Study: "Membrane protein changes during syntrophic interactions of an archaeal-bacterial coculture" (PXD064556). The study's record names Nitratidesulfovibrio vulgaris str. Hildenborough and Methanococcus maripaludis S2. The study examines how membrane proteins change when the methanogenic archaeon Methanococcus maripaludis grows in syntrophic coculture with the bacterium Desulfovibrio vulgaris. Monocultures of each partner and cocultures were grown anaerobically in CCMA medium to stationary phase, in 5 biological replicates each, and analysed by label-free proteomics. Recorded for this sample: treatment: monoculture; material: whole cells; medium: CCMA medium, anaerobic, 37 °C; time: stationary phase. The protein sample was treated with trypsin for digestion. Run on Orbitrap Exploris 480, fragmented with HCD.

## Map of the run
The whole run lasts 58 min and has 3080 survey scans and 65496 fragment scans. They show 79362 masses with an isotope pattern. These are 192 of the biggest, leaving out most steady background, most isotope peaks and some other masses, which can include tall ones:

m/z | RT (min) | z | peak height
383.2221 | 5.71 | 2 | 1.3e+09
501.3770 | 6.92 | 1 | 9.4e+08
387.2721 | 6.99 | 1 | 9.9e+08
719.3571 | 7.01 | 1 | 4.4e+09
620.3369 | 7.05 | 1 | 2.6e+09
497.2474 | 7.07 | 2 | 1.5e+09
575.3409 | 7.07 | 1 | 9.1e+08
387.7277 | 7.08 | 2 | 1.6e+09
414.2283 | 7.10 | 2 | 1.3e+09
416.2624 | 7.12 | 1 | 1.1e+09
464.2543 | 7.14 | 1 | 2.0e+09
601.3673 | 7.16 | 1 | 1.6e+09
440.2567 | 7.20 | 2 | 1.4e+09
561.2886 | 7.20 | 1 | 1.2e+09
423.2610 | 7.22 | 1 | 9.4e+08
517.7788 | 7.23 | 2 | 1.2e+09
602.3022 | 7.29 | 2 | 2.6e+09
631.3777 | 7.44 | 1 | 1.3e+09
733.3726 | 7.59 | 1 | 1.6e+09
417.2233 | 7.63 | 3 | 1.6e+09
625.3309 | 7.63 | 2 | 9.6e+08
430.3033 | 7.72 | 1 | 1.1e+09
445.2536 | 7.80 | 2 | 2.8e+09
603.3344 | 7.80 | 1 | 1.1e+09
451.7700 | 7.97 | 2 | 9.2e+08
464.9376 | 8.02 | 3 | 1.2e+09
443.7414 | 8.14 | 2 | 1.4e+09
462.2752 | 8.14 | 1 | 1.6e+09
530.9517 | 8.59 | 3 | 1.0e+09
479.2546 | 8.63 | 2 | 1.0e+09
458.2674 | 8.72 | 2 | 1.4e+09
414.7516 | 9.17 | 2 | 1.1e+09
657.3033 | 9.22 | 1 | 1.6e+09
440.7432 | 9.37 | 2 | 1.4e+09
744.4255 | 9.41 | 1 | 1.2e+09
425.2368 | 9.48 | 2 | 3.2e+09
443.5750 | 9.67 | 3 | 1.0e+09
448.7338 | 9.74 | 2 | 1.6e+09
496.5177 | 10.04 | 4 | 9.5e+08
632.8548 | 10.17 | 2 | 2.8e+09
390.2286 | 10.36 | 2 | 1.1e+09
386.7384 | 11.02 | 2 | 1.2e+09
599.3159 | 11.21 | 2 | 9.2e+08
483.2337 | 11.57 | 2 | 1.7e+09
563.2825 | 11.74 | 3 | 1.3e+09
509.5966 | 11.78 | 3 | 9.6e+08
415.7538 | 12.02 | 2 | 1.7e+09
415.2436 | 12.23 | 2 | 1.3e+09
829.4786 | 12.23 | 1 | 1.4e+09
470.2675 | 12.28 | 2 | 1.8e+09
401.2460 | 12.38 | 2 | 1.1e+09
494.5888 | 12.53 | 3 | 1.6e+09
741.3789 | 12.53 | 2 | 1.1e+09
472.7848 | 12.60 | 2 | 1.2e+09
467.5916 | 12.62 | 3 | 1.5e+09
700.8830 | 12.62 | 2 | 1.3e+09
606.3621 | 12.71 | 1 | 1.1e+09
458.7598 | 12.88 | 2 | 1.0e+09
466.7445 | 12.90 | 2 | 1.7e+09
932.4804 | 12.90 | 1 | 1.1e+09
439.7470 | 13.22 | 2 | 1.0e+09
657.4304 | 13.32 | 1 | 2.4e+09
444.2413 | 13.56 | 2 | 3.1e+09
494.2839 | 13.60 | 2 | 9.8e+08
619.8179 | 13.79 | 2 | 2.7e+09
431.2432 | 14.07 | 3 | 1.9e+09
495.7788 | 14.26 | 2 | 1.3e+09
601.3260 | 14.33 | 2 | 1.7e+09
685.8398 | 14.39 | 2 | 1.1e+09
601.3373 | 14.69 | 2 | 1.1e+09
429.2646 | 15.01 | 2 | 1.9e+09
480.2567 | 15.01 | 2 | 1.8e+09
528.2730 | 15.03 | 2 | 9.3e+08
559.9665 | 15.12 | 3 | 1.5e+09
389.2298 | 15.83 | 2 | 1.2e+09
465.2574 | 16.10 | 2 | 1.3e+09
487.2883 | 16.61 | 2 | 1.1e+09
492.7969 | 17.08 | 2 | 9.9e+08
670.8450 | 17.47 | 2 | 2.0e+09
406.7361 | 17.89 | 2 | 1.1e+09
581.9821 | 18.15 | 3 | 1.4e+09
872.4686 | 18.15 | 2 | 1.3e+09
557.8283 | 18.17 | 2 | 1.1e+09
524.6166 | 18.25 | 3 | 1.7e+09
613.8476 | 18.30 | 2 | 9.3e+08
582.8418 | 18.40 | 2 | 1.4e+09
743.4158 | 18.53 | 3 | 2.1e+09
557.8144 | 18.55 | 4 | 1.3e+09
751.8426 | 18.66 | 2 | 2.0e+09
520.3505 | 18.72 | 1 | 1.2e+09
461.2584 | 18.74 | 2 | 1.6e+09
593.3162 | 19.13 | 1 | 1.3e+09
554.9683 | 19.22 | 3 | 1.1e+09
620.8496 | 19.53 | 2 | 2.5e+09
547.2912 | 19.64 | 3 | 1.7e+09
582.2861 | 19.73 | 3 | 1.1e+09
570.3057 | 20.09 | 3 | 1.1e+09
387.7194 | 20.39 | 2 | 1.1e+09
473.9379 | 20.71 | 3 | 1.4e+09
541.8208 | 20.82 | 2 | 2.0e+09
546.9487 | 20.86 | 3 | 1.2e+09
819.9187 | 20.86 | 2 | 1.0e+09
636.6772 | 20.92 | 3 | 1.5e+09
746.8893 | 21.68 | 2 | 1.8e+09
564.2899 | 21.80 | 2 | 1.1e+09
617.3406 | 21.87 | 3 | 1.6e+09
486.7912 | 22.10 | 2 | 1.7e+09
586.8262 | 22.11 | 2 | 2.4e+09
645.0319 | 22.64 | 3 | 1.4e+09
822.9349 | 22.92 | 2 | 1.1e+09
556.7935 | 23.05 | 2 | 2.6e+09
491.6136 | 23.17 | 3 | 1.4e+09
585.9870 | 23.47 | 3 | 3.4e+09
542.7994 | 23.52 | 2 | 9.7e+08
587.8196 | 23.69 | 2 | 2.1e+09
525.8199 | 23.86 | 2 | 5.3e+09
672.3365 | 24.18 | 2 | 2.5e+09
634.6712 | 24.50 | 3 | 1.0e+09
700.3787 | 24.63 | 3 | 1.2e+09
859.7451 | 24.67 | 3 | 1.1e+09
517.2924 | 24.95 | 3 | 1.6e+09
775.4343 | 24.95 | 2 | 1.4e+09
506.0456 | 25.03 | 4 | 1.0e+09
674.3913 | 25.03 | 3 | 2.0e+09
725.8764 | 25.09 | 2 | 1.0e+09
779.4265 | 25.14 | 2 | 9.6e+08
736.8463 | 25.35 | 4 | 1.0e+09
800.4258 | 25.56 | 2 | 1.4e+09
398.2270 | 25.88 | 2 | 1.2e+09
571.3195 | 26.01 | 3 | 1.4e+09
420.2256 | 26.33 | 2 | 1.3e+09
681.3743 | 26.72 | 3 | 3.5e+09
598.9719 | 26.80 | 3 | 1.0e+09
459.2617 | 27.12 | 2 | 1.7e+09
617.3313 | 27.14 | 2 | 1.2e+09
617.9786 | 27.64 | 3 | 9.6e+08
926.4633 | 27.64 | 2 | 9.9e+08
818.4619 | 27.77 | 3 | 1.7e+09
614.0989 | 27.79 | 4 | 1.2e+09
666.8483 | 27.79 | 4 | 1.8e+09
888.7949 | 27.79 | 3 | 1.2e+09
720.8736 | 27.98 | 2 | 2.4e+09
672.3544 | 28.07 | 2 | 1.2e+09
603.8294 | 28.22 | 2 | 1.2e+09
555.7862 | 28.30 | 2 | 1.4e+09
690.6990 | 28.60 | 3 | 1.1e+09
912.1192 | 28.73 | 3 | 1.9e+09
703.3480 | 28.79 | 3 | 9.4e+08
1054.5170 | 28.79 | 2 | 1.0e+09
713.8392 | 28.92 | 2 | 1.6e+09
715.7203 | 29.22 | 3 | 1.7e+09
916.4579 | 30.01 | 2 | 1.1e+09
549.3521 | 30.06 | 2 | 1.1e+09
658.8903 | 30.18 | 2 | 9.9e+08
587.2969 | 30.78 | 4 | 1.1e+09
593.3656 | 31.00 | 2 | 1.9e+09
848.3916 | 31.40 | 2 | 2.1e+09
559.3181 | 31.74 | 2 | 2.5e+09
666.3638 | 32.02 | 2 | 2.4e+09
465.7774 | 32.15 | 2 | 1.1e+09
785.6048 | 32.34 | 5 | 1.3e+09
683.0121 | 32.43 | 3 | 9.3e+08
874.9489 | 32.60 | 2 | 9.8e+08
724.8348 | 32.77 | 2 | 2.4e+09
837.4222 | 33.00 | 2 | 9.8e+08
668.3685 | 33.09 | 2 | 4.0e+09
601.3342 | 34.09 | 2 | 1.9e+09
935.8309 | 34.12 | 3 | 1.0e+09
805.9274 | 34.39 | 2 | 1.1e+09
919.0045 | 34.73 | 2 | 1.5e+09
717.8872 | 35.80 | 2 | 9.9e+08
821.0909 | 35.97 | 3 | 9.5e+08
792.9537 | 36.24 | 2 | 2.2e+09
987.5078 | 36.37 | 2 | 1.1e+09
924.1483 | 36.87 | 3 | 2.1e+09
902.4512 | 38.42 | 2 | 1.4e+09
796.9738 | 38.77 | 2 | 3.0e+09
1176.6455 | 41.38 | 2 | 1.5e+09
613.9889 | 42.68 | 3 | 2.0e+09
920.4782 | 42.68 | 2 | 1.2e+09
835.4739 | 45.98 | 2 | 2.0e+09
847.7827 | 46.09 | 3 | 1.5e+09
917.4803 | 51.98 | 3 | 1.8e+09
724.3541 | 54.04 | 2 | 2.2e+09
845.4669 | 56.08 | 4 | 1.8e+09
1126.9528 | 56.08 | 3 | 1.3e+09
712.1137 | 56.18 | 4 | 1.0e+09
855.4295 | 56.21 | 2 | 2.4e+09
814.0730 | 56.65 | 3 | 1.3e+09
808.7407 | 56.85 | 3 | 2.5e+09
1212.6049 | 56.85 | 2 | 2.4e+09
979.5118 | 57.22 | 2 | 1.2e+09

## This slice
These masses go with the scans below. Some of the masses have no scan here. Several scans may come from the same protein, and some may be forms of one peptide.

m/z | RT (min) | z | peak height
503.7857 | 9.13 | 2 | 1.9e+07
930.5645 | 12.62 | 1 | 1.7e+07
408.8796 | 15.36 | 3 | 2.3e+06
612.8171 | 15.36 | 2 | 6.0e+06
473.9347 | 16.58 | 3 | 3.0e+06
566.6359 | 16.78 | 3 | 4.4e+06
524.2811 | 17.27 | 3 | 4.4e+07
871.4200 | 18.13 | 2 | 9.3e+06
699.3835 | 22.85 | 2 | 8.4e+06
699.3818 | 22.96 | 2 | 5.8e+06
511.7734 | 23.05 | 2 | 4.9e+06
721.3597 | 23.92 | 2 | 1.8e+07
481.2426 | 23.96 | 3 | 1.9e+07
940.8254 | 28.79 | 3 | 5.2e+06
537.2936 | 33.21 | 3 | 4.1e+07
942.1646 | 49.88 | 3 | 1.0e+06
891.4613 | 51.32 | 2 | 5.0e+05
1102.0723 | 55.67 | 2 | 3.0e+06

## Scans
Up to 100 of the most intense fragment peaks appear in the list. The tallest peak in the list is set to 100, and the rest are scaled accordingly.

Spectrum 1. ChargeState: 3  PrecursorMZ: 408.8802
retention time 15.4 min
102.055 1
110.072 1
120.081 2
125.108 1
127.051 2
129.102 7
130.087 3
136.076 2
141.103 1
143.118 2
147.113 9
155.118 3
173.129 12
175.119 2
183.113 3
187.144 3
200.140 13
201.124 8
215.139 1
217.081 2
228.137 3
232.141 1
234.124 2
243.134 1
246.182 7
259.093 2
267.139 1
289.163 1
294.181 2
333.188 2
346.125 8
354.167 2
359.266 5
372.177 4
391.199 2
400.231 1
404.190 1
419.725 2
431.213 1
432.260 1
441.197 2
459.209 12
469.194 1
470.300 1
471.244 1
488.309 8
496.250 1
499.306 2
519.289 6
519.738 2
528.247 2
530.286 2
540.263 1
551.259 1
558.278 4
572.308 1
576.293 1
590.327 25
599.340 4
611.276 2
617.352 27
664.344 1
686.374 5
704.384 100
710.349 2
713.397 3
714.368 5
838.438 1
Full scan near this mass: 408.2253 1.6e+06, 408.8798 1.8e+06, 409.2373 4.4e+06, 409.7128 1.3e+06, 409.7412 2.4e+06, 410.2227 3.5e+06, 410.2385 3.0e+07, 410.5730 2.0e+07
Identified fragments: immonium Y = 136.08 | y1 = 175.12 | y2 = 232.14 | y3 = 333.19 | y7^2 = 419.73 | y4 = 496.25 | y5 = 611.28 | y6 = 710.35 | y7 = 838.44
Candidates, best first: {"GDTIKVDYTGR": "90%"}

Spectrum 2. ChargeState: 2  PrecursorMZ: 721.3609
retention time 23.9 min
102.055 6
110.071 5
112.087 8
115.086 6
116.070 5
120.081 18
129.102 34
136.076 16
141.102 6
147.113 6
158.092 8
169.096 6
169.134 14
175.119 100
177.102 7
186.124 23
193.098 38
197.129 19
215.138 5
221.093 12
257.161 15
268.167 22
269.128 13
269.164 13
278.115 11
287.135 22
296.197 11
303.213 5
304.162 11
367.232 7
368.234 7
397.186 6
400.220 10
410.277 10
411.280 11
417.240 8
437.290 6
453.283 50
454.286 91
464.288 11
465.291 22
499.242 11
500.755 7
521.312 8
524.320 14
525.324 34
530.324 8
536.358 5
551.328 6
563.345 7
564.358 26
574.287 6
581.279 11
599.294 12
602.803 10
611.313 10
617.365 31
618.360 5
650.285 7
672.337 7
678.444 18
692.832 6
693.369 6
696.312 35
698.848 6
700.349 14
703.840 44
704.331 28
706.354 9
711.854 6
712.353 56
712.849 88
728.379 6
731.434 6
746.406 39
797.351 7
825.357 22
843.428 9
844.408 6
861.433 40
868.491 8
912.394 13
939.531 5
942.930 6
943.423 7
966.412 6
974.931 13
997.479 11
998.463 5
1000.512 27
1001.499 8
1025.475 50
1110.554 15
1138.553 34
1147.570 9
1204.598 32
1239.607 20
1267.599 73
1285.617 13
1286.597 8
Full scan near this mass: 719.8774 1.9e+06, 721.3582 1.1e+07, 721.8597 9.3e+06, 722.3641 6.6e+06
Identified fragments: immonium E = 102.06 | immonium R-NH3 = 112.09 | immonium F = 120.08 | immonium Y = 136.08 | y1-NH3 = 158.09 | y1 = 175.12 | a2 = 193.10 | b2 = 221.09 | b3 = 278.12 | y2-NH3 = 287.14 | y2 = 304.16 | y3-NH3 = 400.22 | y3 = 417.24 | y8-NH3^2 = 500.76 | y4 = 530.32 | y9-NH3^2 = 574.29 | b5 = 581.28 | y10-NH3^2 = 602.80 | y10^2 = 611.31 | y5 = 617.37 | b6 = 696.31 | precursor-H2O^2 = 712.35 | precursor-NH3^2 = 712.85 | y6 = 746.41 | b7 = 825.36 | y7-H2O = 843.43 | y7-NH3 = 844.41 | y7 = 861.43 | b8 = 912.39 | a9 = 997.48 | y8-NH3 = 1000.51 | b9 = 1025.48 | a10 = 1110.55 | b10 = 1138.55 | y9-NH3 = 1147.57 | y10-NH3 = 1204.60 | a11 = 1239.61 | b11 = 1267.60
Candidates, best first: {"GYGFRDESLIER": "99%"}

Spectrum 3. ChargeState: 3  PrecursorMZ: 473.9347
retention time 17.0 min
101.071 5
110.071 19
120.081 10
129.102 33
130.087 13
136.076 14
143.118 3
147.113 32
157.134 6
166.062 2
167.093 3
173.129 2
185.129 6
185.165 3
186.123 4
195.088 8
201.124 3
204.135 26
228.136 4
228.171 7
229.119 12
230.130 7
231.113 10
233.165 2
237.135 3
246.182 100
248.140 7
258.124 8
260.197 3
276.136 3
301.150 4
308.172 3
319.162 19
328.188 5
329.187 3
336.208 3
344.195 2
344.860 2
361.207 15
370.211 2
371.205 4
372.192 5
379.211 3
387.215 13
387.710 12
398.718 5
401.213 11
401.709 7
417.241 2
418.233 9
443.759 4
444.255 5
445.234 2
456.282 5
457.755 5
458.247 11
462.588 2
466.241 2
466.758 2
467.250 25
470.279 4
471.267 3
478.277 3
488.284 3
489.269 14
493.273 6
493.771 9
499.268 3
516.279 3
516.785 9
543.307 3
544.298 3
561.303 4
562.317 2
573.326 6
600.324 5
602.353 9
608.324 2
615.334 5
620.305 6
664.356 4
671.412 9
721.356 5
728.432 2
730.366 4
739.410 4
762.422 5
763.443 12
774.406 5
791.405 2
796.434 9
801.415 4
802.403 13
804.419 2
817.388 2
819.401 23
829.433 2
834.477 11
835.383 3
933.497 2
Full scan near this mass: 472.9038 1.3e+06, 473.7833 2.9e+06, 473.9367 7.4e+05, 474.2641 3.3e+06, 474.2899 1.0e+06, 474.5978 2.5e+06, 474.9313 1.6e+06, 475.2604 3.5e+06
Identified fragments: no assignments
Candidates, best first: none found

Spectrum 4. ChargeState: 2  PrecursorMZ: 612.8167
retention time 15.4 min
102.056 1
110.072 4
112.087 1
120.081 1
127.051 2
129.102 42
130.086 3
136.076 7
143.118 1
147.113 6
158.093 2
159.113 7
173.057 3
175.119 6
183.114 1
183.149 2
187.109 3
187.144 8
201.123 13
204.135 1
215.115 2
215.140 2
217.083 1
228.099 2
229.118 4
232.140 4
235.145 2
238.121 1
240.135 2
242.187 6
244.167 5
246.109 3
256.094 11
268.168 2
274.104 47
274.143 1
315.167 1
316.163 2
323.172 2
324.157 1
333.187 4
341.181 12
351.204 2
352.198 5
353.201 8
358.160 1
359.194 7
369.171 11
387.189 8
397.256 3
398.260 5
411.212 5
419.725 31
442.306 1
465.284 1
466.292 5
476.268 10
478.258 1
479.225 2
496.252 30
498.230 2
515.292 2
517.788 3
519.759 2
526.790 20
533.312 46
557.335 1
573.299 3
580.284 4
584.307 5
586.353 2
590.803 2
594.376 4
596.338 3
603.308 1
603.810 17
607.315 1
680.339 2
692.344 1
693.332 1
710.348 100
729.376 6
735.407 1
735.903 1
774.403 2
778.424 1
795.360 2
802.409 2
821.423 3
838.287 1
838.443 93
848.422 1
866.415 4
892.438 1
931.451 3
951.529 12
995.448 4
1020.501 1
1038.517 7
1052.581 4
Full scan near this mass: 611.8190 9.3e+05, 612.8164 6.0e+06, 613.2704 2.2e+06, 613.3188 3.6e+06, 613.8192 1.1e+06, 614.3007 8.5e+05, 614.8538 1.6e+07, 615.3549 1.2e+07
The same neutral mass as scan 1, in a different charge state and at about the same time. Shared peaks include that scan's y1, y2, y3, y4, y6, y7 and y7^2.
Identified fragments: immonium R-NH3 = 112.09 | immonium Y = 136.08 | y1-NH3 = 158.09 | b2 = 173.06 | y1 = 175.12 | internal TI-CO = 187.14 | y2-NH3 = 215.12 | internal TI = 215.14 | internal DT = 217.08 | y2 = 232.14 | internal IK = 242.19 | a3 = 246.11 | b3-H2O = 256.09 | b3 = 274.10 | y3-NH3 = 316.16 | y3 = 333.19 | a4 = 359.19 | b4 = 387.19 | y7-NH3^2 = 411.21 | y7^2 = 419.73 | internal TIKV = 442.31 | y8^2 = 476.27 | y4-NH3 = 479.23 | y4 = 496.25 | y9-H2O^2 = 517.79 | y9^2 = 526.79 | y10^2 = 584.31 | b6-H2O = 596.34 | precursor-H2O^2 = 603.81 | y6-H2O = 692.34 | y6 = 710.35 | b7 = 729.38 | y7-NH3 = 821.42 | y7 = 838.44 | b8 = 892.44 | y8 = 951.53 | y9 = 1052.58
Candidates, best first: {"GDTIKVDYTGR": "99%"}

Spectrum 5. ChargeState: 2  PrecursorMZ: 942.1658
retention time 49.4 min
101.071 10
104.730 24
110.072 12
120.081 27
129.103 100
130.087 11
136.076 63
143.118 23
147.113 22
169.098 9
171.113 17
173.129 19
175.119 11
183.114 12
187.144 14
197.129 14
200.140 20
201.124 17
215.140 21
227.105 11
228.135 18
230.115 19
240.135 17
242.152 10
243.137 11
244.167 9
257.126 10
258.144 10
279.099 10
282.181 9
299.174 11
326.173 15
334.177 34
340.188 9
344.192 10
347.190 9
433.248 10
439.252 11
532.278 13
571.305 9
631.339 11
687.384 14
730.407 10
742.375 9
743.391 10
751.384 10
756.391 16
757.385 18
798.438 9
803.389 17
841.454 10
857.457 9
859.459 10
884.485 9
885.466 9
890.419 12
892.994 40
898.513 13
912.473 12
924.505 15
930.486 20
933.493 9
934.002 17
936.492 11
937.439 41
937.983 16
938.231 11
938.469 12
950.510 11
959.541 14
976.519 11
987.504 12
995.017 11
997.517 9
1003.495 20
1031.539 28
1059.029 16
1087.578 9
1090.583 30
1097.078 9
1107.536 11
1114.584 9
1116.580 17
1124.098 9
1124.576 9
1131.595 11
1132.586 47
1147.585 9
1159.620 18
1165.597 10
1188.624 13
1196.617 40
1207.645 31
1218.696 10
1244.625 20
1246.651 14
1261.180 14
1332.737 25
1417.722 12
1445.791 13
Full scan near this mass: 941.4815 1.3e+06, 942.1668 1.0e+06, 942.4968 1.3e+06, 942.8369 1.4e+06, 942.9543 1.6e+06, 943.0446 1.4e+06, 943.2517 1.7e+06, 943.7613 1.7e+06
Identified fragments: no assignments
Candidates, best first: not identified
A peptide near this m/z would explain some peaks: AVYVKFEISQELEEKTAEVVANAEK/3 at m/z 942.16, with y1 = 147.11 | b2 = 171.11 | b3 = 334.18 | y3 = 347.19 | b4 = 433.25 | y6 = 631.34 | y7 = 730.41 | y9 = 930.49 | y10 = 1031.54 | y13 = 1417.72

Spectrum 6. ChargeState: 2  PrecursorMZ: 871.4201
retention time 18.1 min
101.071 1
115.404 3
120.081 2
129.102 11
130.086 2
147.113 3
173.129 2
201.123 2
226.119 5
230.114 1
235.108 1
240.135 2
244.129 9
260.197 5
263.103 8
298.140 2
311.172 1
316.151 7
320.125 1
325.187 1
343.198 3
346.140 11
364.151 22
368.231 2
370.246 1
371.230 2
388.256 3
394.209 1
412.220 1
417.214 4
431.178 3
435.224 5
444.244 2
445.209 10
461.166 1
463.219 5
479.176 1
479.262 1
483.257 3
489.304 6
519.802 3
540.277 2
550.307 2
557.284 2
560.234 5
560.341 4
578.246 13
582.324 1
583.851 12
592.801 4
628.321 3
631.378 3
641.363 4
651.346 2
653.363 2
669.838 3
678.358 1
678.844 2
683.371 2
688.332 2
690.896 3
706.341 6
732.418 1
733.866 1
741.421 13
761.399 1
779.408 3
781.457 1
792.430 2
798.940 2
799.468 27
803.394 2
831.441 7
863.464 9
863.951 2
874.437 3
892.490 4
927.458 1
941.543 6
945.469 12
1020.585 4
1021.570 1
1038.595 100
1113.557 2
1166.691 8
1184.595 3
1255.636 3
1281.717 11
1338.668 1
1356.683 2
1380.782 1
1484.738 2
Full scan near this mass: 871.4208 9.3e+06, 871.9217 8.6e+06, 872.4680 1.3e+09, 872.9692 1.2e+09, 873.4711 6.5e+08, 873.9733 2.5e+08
Identified fragments: no assignments
Candidates, best first: unidentified

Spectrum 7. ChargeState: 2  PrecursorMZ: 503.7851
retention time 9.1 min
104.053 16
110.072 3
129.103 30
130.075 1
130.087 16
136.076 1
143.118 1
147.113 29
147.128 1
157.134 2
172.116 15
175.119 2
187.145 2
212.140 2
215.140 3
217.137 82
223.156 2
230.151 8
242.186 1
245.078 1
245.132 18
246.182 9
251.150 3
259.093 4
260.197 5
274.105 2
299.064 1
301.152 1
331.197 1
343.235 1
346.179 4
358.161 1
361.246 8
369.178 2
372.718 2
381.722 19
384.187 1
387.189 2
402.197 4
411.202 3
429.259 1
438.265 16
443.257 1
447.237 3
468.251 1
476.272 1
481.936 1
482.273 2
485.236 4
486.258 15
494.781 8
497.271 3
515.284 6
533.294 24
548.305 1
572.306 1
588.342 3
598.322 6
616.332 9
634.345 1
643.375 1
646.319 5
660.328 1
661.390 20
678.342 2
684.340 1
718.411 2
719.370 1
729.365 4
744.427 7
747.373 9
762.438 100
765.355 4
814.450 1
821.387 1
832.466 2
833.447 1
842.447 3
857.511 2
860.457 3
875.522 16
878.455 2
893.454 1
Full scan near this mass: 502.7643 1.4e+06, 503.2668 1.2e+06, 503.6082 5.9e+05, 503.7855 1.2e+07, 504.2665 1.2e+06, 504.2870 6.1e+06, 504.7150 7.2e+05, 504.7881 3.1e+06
Identified fragments: immonium M = 104.05 | y1-H2O = 129.10 | y1-NH3 = 130.09 | y1 = 147.11 | internal IT-CO = 187.15 | internal TK-H2O = 212.14 | internal IT = 215.14 | a2 = 217.14 | internal TK = 230.15 | y2-H2O = 242.19 | b2 = 245.13 | y2 = 260.20 | internal GDT = 274.11 | internal KGD = 301.15 | y6^2 = 331.20 | y3-H2O = 343.24 | b3 = 346.18 | y3 = 361.25 | y7-H2O^2 = 372.72 | y7^2 = 381.72 | internal GDTI = 387.19 | internal TKGD = 402.20 | y8-H2O^2 = 429.26 | y8^2 = 438.27 | y4 = 476.27 | precursor-H2O^2 = 494.78 | y5-H2O = 515.28 | y5 = 533.29 | y6-H2O = 643.38 | b6 = 646.32 | y6 = 661.39 | b7-H2O = 729.37 | y7-H2O = 744.43 | b7 = 747.37 | y7 = 762.44 | a8 = 832.47 | b8-H2O = 842.45 | y8-H2O = 857.51 | b8 = 860.46 | y8 = 875.52
Candidates, best first: {"MITKGDTIK": "99%"}

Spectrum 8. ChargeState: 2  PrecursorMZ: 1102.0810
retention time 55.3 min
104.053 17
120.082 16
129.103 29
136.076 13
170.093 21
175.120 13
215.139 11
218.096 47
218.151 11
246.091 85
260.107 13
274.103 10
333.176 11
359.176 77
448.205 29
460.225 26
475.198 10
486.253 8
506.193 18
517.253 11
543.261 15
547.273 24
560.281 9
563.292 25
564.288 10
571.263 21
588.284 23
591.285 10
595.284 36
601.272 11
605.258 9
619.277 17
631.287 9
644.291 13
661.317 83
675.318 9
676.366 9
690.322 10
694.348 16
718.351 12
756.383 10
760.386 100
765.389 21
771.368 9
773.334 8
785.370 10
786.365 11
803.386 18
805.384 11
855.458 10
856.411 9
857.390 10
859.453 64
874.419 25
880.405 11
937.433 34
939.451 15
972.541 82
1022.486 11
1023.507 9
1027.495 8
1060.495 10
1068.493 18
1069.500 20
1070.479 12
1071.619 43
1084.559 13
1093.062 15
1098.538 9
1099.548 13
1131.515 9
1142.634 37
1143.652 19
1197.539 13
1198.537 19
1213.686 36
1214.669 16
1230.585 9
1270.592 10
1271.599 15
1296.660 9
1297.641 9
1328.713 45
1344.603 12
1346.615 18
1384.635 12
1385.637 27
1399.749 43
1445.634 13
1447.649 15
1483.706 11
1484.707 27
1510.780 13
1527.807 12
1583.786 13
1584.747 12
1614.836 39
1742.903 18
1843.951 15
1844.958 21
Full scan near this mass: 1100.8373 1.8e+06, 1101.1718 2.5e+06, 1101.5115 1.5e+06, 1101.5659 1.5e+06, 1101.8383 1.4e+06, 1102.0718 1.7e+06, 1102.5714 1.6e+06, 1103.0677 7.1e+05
Identified fragments: no assignments
Candidates, best first: not identified
A peptide near this m/z would explain some peaks: NMITGASQADAAVLVVNVDDAK/2 at m/z 1101.57, with y2 = 218.15 | b2 = 246.09 | y3 = 333.18 | b3 = 359.18 | y4 = 448.21 | b4 = 460.23 | y5 = 547.27 | b6 = 588.28 | y6 = 661.32 | y7 = 760.39 | y8 = 859.45 | y9 = 972.54 | b12 = 1131.52 | y11 = 1142.63 | y12 = 1213.69 | b13 = 1230.59 | y13 = 1328.71 | y14 = 1399.75 | y15 = 1527.81 | y16 = 1614.84 | y18 = 1742.90 | y19 = 1843.95

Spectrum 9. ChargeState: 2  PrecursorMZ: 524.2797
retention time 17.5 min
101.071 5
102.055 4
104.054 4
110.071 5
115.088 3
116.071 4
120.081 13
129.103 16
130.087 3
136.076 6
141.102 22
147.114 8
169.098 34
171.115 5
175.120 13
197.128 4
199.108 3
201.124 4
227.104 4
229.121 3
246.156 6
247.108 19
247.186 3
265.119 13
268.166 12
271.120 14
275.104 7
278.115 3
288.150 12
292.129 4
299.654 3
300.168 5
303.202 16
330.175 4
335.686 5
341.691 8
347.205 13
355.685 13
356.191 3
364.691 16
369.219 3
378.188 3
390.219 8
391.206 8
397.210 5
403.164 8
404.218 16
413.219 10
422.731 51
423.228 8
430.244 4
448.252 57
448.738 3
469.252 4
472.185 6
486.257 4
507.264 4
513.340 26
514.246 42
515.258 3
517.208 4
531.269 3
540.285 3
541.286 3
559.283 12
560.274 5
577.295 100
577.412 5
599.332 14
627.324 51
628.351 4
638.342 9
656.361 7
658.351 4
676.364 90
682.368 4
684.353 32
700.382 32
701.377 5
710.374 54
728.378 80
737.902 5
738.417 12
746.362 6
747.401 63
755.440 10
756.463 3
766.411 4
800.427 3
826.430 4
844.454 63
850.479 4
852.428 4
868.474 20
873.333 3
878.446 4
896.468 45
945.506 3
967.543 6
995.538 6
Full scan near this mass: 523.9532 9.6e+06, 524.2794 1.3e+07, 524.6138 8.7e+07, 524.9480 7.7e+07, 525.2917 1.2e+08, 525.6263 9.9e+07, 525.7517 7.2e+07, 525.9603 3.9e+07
Identified fragments: no assignments
Candidates, best first: none found

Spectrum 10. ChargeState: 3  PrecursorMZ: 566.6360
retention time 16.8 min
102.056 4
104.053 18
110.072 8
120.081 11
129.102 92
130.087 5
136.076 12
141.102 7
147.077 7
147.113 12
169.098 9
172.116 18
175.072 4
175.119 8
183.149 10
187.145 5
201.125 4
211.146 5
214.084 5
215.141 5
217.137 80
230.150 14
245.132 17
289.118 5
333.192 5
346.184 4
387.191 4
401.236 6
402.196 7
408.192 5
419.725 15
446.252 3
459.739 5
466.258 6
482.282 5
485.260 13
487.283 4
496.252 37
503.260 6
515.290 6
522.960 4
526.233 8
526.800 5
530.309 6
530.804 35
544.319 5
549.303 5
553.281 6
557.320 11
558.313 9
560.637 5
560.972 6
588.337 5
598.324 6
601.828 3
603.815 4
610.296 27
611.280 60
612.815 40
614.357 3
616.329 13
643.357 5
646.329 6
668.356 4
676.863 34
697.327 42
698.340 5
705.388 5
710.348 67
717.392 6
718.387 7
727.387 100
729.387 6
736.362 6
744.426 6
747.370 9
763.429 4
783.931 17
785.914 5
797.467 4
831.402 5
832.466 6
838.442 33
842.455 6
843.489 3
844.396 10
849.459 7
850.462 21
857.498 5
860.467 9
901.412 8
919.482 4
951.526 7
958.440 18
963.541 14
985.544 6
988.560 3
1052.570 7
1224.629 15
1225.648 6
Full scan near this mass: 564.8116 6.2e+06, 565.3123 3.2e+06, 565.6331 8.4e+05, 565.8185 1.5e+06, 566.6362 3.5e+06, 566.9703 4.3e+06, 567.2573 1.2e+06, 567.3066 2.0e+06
Compared with scan 4, the neutral mass is about 473.27 Da heavier. Recurring here: scan 4's y1, y3, y4, y6, y7, y7^2, y8 and y9. Shifted by that mass: that scan's b2 to 646.33 (b6 here), b3 to 747.37 (b7 here), b4 to 860.47 (b8 here).
Identified fragments: immonium M = 104.05 | immonium Y = 136.08 | y1 = 175.12 | internal IT-CO = 187.15 | internal IT = 215.14 | a2 = 217.14 | internal TK = 230.15 | b2 = 245.13 | y3 = 333.19 | b3 = 346.18 | internal GDTI = 387.19 | internal TKGD = 402.20 | y7^2 = 419.73 | y13^3 = 485.26 | y4 = 496.25 | b10^2 = 544.32 | precursor-H2O^3 = 560.64 | precursor-H2O^3 M+1 = 560.97 | b11^2 = 601.83 | y11-H2O^2 = 603.82 | y5 = 611.28 | y11^2 = 612.82 | b6 = 646.33 | y12-NH3^2 = 668.36 | y12^2 = 676.86 | y6 = 710.35 | y13-H2O^2 = 718.39 | y13^2 = 727.39 | b7 = 747.37 | y14^2 = 783.93 | a8 = 832.47 | y7 = 838.44 | b8-H2O = 842.46 | b8 = 860.47 | y8 = 951.53 | b9 = 988.56 | y9 = 1052.57 | y11 = 1224.63
Candidates, best first: {"MITKGDTIKVDYTGR": "99%"}

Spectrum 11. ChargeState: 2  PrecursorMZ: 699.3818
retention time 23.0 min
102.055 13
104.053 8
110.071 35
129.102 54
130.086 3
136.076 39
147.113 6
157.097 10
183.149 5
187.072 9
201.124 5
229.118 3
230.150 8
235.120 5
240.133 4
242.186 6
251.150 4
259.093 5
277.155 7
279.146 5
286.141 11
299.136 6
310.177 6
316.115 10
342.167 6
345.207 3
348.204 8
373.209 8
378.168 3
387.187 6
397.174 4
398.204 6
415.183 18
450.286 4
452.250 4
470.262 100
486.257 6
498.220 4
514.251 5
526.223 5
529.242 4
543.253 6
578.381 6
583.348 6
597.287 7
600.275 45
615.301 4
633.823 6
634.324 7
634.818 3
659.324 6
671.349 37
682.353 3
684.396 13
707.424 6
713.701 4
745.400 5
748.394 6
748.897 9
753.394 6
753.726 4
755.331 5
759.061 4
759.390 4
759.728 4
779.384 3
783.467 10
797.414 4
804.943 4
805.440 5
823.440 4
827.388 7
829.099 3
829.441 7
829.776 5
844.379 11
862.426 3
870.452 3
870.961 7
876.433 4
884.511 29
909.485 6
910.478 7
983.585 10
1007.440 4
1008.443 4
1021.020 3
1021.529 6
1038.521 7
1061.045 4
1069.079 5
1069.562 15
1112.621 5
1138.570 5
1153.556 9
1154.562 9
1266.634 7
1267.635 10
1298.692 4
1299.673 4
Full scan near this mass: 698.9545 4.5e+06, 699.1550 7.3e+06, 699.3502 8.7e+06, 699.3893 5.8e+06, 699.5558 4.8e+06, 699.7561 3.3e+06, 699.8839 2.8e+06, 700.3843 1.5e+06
Identified fragments: immonium E = 102.06 | a2 = 129.10 | y1-NH3 = 130.09 | y1 = 147.11 | b2 = 157.10 | b3 = 286.14 | internal GEE = 316.12 | y3 = 373.21 | a4 = 387.19 | b4-H2O = 397.17 | b4 = 415.18 | y4-H2O = 452.25 | y4 = 470.26 | a5 = 486.26 | b5 = 514.25 | y5 = 583.35 | b6-H2O = 597.29 | b6 = 615.30 | y6 = 684.40 | y7 = 783.47 | b8-H2O = 797.41 | y8 = 884.51 | y9 = 983.59 | y10 = 1112.62 | y12 = 1298.69
Candidates, best first: {"VGEEVTVTIPPEK": "99%"}

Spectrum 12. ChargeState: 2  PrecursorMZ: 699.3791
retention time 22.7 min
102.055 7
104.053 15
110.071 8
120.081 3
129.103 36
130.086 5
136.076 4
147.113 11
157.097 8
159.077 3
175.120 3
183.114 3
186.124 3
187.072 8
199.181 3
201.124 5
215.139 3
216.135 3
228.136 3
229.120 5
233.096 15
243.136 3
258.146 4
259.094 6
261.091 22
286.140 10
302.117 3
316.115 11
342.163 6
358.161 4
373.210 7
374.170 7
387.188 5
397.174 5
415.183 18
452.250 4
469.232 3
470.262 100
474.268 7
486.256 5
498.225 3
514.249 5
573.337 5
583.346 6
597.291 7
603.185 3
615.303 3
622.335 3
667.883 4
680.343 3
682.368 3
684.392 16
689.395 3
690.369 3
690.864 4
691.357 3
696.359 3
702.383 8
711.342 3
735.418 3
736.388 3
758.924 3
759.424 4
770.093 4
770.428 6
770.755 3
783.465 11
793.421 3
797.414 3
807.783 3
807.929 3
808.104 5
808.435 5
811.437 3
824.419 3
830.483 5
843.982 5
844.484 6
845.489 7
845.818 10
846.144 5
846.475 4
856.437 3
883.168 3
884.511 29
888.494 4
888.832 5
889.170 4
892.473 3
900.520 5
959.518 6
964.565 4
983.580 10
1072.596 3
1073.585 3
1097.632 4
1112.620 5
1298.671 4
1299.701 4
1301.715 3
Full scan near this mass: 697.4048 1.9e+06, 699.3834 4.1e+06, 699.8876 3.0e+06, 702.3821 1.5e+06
Same precursor as scan 11 and at about the same time. Recurring here: scan 11's y3, y4, y5, y6, y7, y8, y9 and y10.
Identified fragments: immonium E = 102.06 | a2 = 129.10 | y1-NH3 = 130.09 | y1 = 147.11 | b2 = 157.10 | internal GE-CO = 159.08 | internal VT-H2O = 183.11 | internal GE = 187.07 | internal VT = 201.12 | internal TI = 215.14 | internal EV = 229.12 | a3 = 258.15 | internal EE = 259.09 | b3 = 286.14 | internal GEE = 316.12 | internal EEV = 358.16 | y3 = 373.21 | a4 = 387.19 | b4-H2O = 397.17 | b4 = 415.18 | y4-H2O = 452.25 | y4 = 470.26 | a5 = 486.26 | b5 = 514.25 | y5 = 583.35 | b6-H2O = 597.29 | b6 = 615.30 | y6 = 684.39 | precursor-NH3^2 = 690.86 | b7-H2O = 696.36 | y7 = 783.47 | y8 = 884.51 | y9 = 983.58 | y10 = 1112.62
Candidates, best first: {"VGEEVTVTIPPEK": "99%"}

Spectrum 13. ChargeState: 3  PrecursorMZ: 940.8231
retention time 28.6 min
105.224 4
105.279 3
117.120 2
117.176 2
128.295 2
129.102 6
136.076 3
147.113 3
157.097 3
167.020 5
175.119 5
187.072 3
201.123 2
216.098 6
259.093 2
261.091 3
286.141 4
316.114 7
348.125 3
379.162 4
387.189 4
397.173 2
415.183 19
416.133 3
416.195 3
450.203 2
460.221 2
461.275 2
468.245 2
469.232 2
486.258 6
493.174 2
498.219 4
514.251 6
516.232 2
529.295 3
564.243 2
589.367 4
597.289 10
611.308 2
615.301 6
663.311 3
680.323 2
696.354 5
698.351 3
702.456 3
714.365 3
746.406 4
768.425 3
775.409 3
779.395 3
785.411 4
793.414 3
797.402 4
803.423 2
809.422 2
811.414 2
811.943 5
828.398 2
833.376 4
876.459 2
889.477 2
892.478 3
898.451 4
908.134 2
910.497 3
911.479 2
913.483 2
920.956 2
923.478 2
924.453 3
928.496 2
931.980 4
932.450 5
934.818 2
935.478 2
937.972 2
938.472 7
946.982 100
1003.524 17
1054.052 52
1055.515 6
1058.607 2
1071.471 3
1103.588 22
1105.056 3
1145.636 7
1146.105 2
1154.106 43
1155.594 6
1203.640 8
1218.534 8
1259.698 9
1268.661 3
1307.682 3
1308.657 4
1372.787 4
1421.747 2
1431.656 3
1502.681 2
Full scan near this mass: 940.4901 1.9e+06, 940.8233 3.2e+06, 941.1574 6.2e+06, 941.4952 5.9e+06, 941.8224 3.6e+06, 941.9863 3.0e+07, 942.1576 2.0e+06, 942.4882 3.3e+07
Compared with scan 2, the neutral mass is about 1378.74 Da heavier. The peaks in common include that scan's y1, y6 and y10^2.
Identified fragments: a2 = 129.10 | immonium Y = 136.08 | b2 = 157.10 | y1 = 175.12 | internal GE = 187.07 | internal VT = 201.12 | internal EE = 259.09 | b3 = 286.14 | internal GEE = 316.11 | a4 = 387.19 | b4-H2O = 397.17 | b4 = 415.18 | a5 = 486.26 | b5 = 514.25 | b6-H2O = 597.29 | y10^2 = 611.31 | b6 = 615.30 | b7-H2O = 696.35 | b7 = 714.37 | y6 = 746.41 | y13^2 = 785.41 | b8-H2O = 797.40 | y15^2 = 898.45 | b9-H2O = 910.50 | b9 = 928.50 | precursor-H2O^3 = 934.82 | y16-H2O^2 = 937.97 | y16-NH3^2 = 938.47 | y16^2 = 946.98 | y17^2 = 1003.52 | y18^2 = 1054.05 | y19^2 = 1103.59 | y20^2 = 1154.11 | y21^2 = 1203.64
Candidates, best first: {"VGEEVTVTIPPEKGYGFRDESLIER": "99%"}

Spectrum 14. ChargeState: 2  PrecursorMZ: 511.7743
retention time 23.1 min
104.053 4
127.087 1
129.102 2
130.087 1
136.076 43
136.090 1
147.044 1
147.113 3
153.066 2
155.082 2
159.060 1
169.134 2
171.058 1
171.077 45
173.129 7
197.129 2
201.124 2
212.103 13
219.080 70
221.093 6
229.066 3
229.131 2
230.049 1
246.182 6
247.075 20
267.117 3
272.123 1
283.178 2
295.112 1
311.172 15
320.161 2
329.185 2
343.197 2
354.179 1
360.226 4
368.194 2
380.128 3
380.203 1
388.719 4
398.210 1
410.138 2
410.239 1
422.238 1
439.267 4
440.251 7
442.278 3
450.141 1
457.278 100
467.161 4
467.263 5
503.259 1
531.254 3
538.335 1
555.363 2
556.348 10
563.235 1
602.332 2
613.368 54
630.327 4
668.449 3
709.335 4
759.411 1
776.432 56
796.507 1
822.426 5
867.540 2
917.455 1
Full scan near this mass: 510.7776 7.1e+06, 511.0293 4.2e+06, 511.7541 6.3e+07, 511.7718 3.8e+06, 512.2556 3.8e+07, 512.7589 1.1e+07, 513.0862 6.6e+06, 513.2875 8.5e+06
Identified fragments: no assignments
Candidates, best first: not identified
A peptide near this m/z would explain some peaks: DMYGVPNVK/2 at m/z 511.75, with y1 = 147.11 | y2 = 246.18 | b2 = 247.08 | y3 = 360.23 | b3 = 410.14 | y4 = 457.28 | b4 = 467.16 | y5 = 556.35 | y6 = 613.37 | y7 = 776.43

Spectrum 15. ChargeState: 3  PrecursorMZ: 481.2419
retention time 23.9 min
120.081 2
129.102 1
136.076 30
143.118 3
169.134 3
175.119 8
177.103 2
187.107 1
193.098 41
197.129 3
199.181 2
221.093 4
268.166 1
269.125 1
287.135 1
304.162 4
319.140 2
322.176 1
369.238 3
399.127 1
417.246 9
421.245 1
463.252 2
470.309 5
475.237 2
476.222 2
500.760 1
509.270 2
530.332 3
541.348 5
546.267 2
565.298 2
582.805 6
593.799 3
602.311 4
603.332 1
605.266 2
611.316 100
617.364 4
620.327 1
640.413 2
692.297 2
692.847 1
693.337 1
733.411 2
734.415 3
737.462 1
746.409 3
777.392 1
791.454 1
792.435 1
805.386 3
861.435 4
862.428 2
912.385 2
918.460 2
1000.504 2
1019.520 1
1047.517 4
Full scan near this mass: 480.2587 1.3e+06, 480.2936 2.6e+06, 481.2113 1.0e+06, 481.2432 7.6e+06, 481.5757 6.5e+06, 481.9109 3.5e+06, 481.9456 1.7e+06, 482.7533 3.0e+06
Same neutral mass as scan 2, at another charge and at about the same time. The peaks in common include that scan's y1, y2, y3, y4, y5, y6, y7 and y10^2.
Identified fragments: immonium F = 120.08 | immonium Y = 136.08 | y1 = 175.12 | a2 = 193.10 | b2 = 221.09 | y2-NH3 = 287.14 | y2 = 304.16 | y3 = 417.25 | precursor-H2O^3 = 475.24 | internal GFRD = 476.22 | y8-NH3^2 = 500.76 | y8^2 = 509.27 | y4 = 530.33 | y9^2 = 582.81 | y10-H2O^2 = 602.31 | y10^2 = 611.32 | y5 = 617.36 | y11^2 = 692.85 | y6 = 746.41 | y7 = 861.44 | b8 = 912.39 | y8-NH3 = 1000.50
Candidates, best first: {"GYGFRDESLIER": "99%"}

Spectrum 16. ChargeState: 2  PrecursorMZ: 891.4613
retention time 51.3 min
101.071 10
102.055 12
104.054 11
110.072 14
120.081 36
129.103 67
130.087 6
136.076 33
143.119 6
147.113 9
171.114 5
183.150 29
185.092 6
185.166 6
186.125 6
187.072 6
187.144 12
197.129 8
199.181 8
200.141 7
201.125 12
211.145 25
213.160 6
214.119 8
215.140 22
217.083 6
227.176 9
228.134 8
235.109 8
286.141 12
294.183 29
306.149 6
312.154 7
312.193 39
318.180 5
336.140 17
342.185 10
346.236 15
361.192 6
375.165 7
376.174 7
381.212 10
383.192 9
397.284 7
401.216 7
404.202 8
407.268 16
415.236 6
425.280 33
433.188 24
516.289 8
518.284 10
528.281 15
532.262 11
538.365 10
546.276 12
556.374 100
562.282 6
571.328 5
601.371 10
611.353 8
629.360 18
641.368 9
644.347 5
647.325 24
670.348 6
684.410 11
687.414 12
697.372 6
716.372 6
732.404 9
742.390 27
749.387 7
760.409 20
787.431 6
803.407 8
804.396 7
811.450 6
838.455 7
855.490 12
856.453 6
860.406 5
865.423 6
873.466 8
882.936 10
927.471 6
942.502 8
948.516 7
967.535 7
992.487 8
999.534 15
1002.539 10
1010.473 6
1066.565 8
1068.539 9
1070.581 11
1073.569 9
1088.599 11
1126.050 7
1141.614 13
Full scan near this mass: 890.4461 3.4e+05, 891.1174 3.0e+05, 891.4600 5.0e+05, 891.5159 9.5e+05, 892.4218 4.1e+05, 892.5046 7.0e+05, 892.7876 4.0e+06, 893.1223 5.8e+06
Identified fragments: no assignments
Candidates, best first: unknown

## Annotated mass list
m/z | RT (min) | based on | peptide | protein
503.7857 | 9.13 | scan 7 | MITKGDTIK | Peptidyl-prolyl cis-trans isomerase (Q6LY03)
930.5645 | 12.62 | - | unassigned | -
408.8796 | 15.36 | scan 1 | GDTIKVDYTGR | Peptidyl-prolyl cis-trans isomerase (Q6LY03)
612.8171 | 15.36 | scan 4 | GDTIKVDYTGR | Peptidyl-prolyl cis-trans isomerase (Q6LY03)
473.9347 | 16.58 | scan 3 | unassigned | -
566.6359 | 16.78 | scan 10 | MITKGDTIKVDYTGR | Peptidyl-prolyl cis-trans isomerase (Q6LY03)
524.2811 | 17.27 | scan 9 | unassigned | -
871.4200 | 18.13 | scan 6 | unassigned | -
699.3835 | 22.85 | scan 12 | VGEEVTVTIPPEK | Peptidyl-prolyl cis-trans isomerase (Q6LY03)
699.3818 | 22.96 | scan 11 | VGEEVTVTIPPEK | Peptidyl-prolyl cis-trans isomerase (Q6LY03)
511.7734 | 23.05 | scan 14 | unassigned | -
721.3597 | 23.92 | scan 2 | GYGFRDESLIER | Peptidyl-prolyl cis-trans isomerase (Q6LY03)
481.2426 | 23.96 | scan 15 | GYGFRDESLIER | Peptidyl-prolyl cis-trans isomerase (Q6LY03)
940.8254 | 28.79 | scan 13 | VGEEVTVTIPPEKGYGFRDESLIER | Peptidyl-prolyl cis-trans isomerase (Q6LY03)
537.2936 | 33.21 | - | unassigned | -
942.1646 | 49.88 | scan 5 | unassigned | -
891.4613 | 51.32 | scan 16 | unassigned | -
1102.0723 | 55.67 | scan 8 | unassigned | -

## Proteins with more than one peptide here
- Scans 1, 2, 4, 7, 10, 11, 12, 13 and 15: 6 peptides of Peptidyl-prolyl cis-trans isomerase (MMP1190, Q6LY03). These scans cover residues 1-15 and 67-91 of its 150 residues.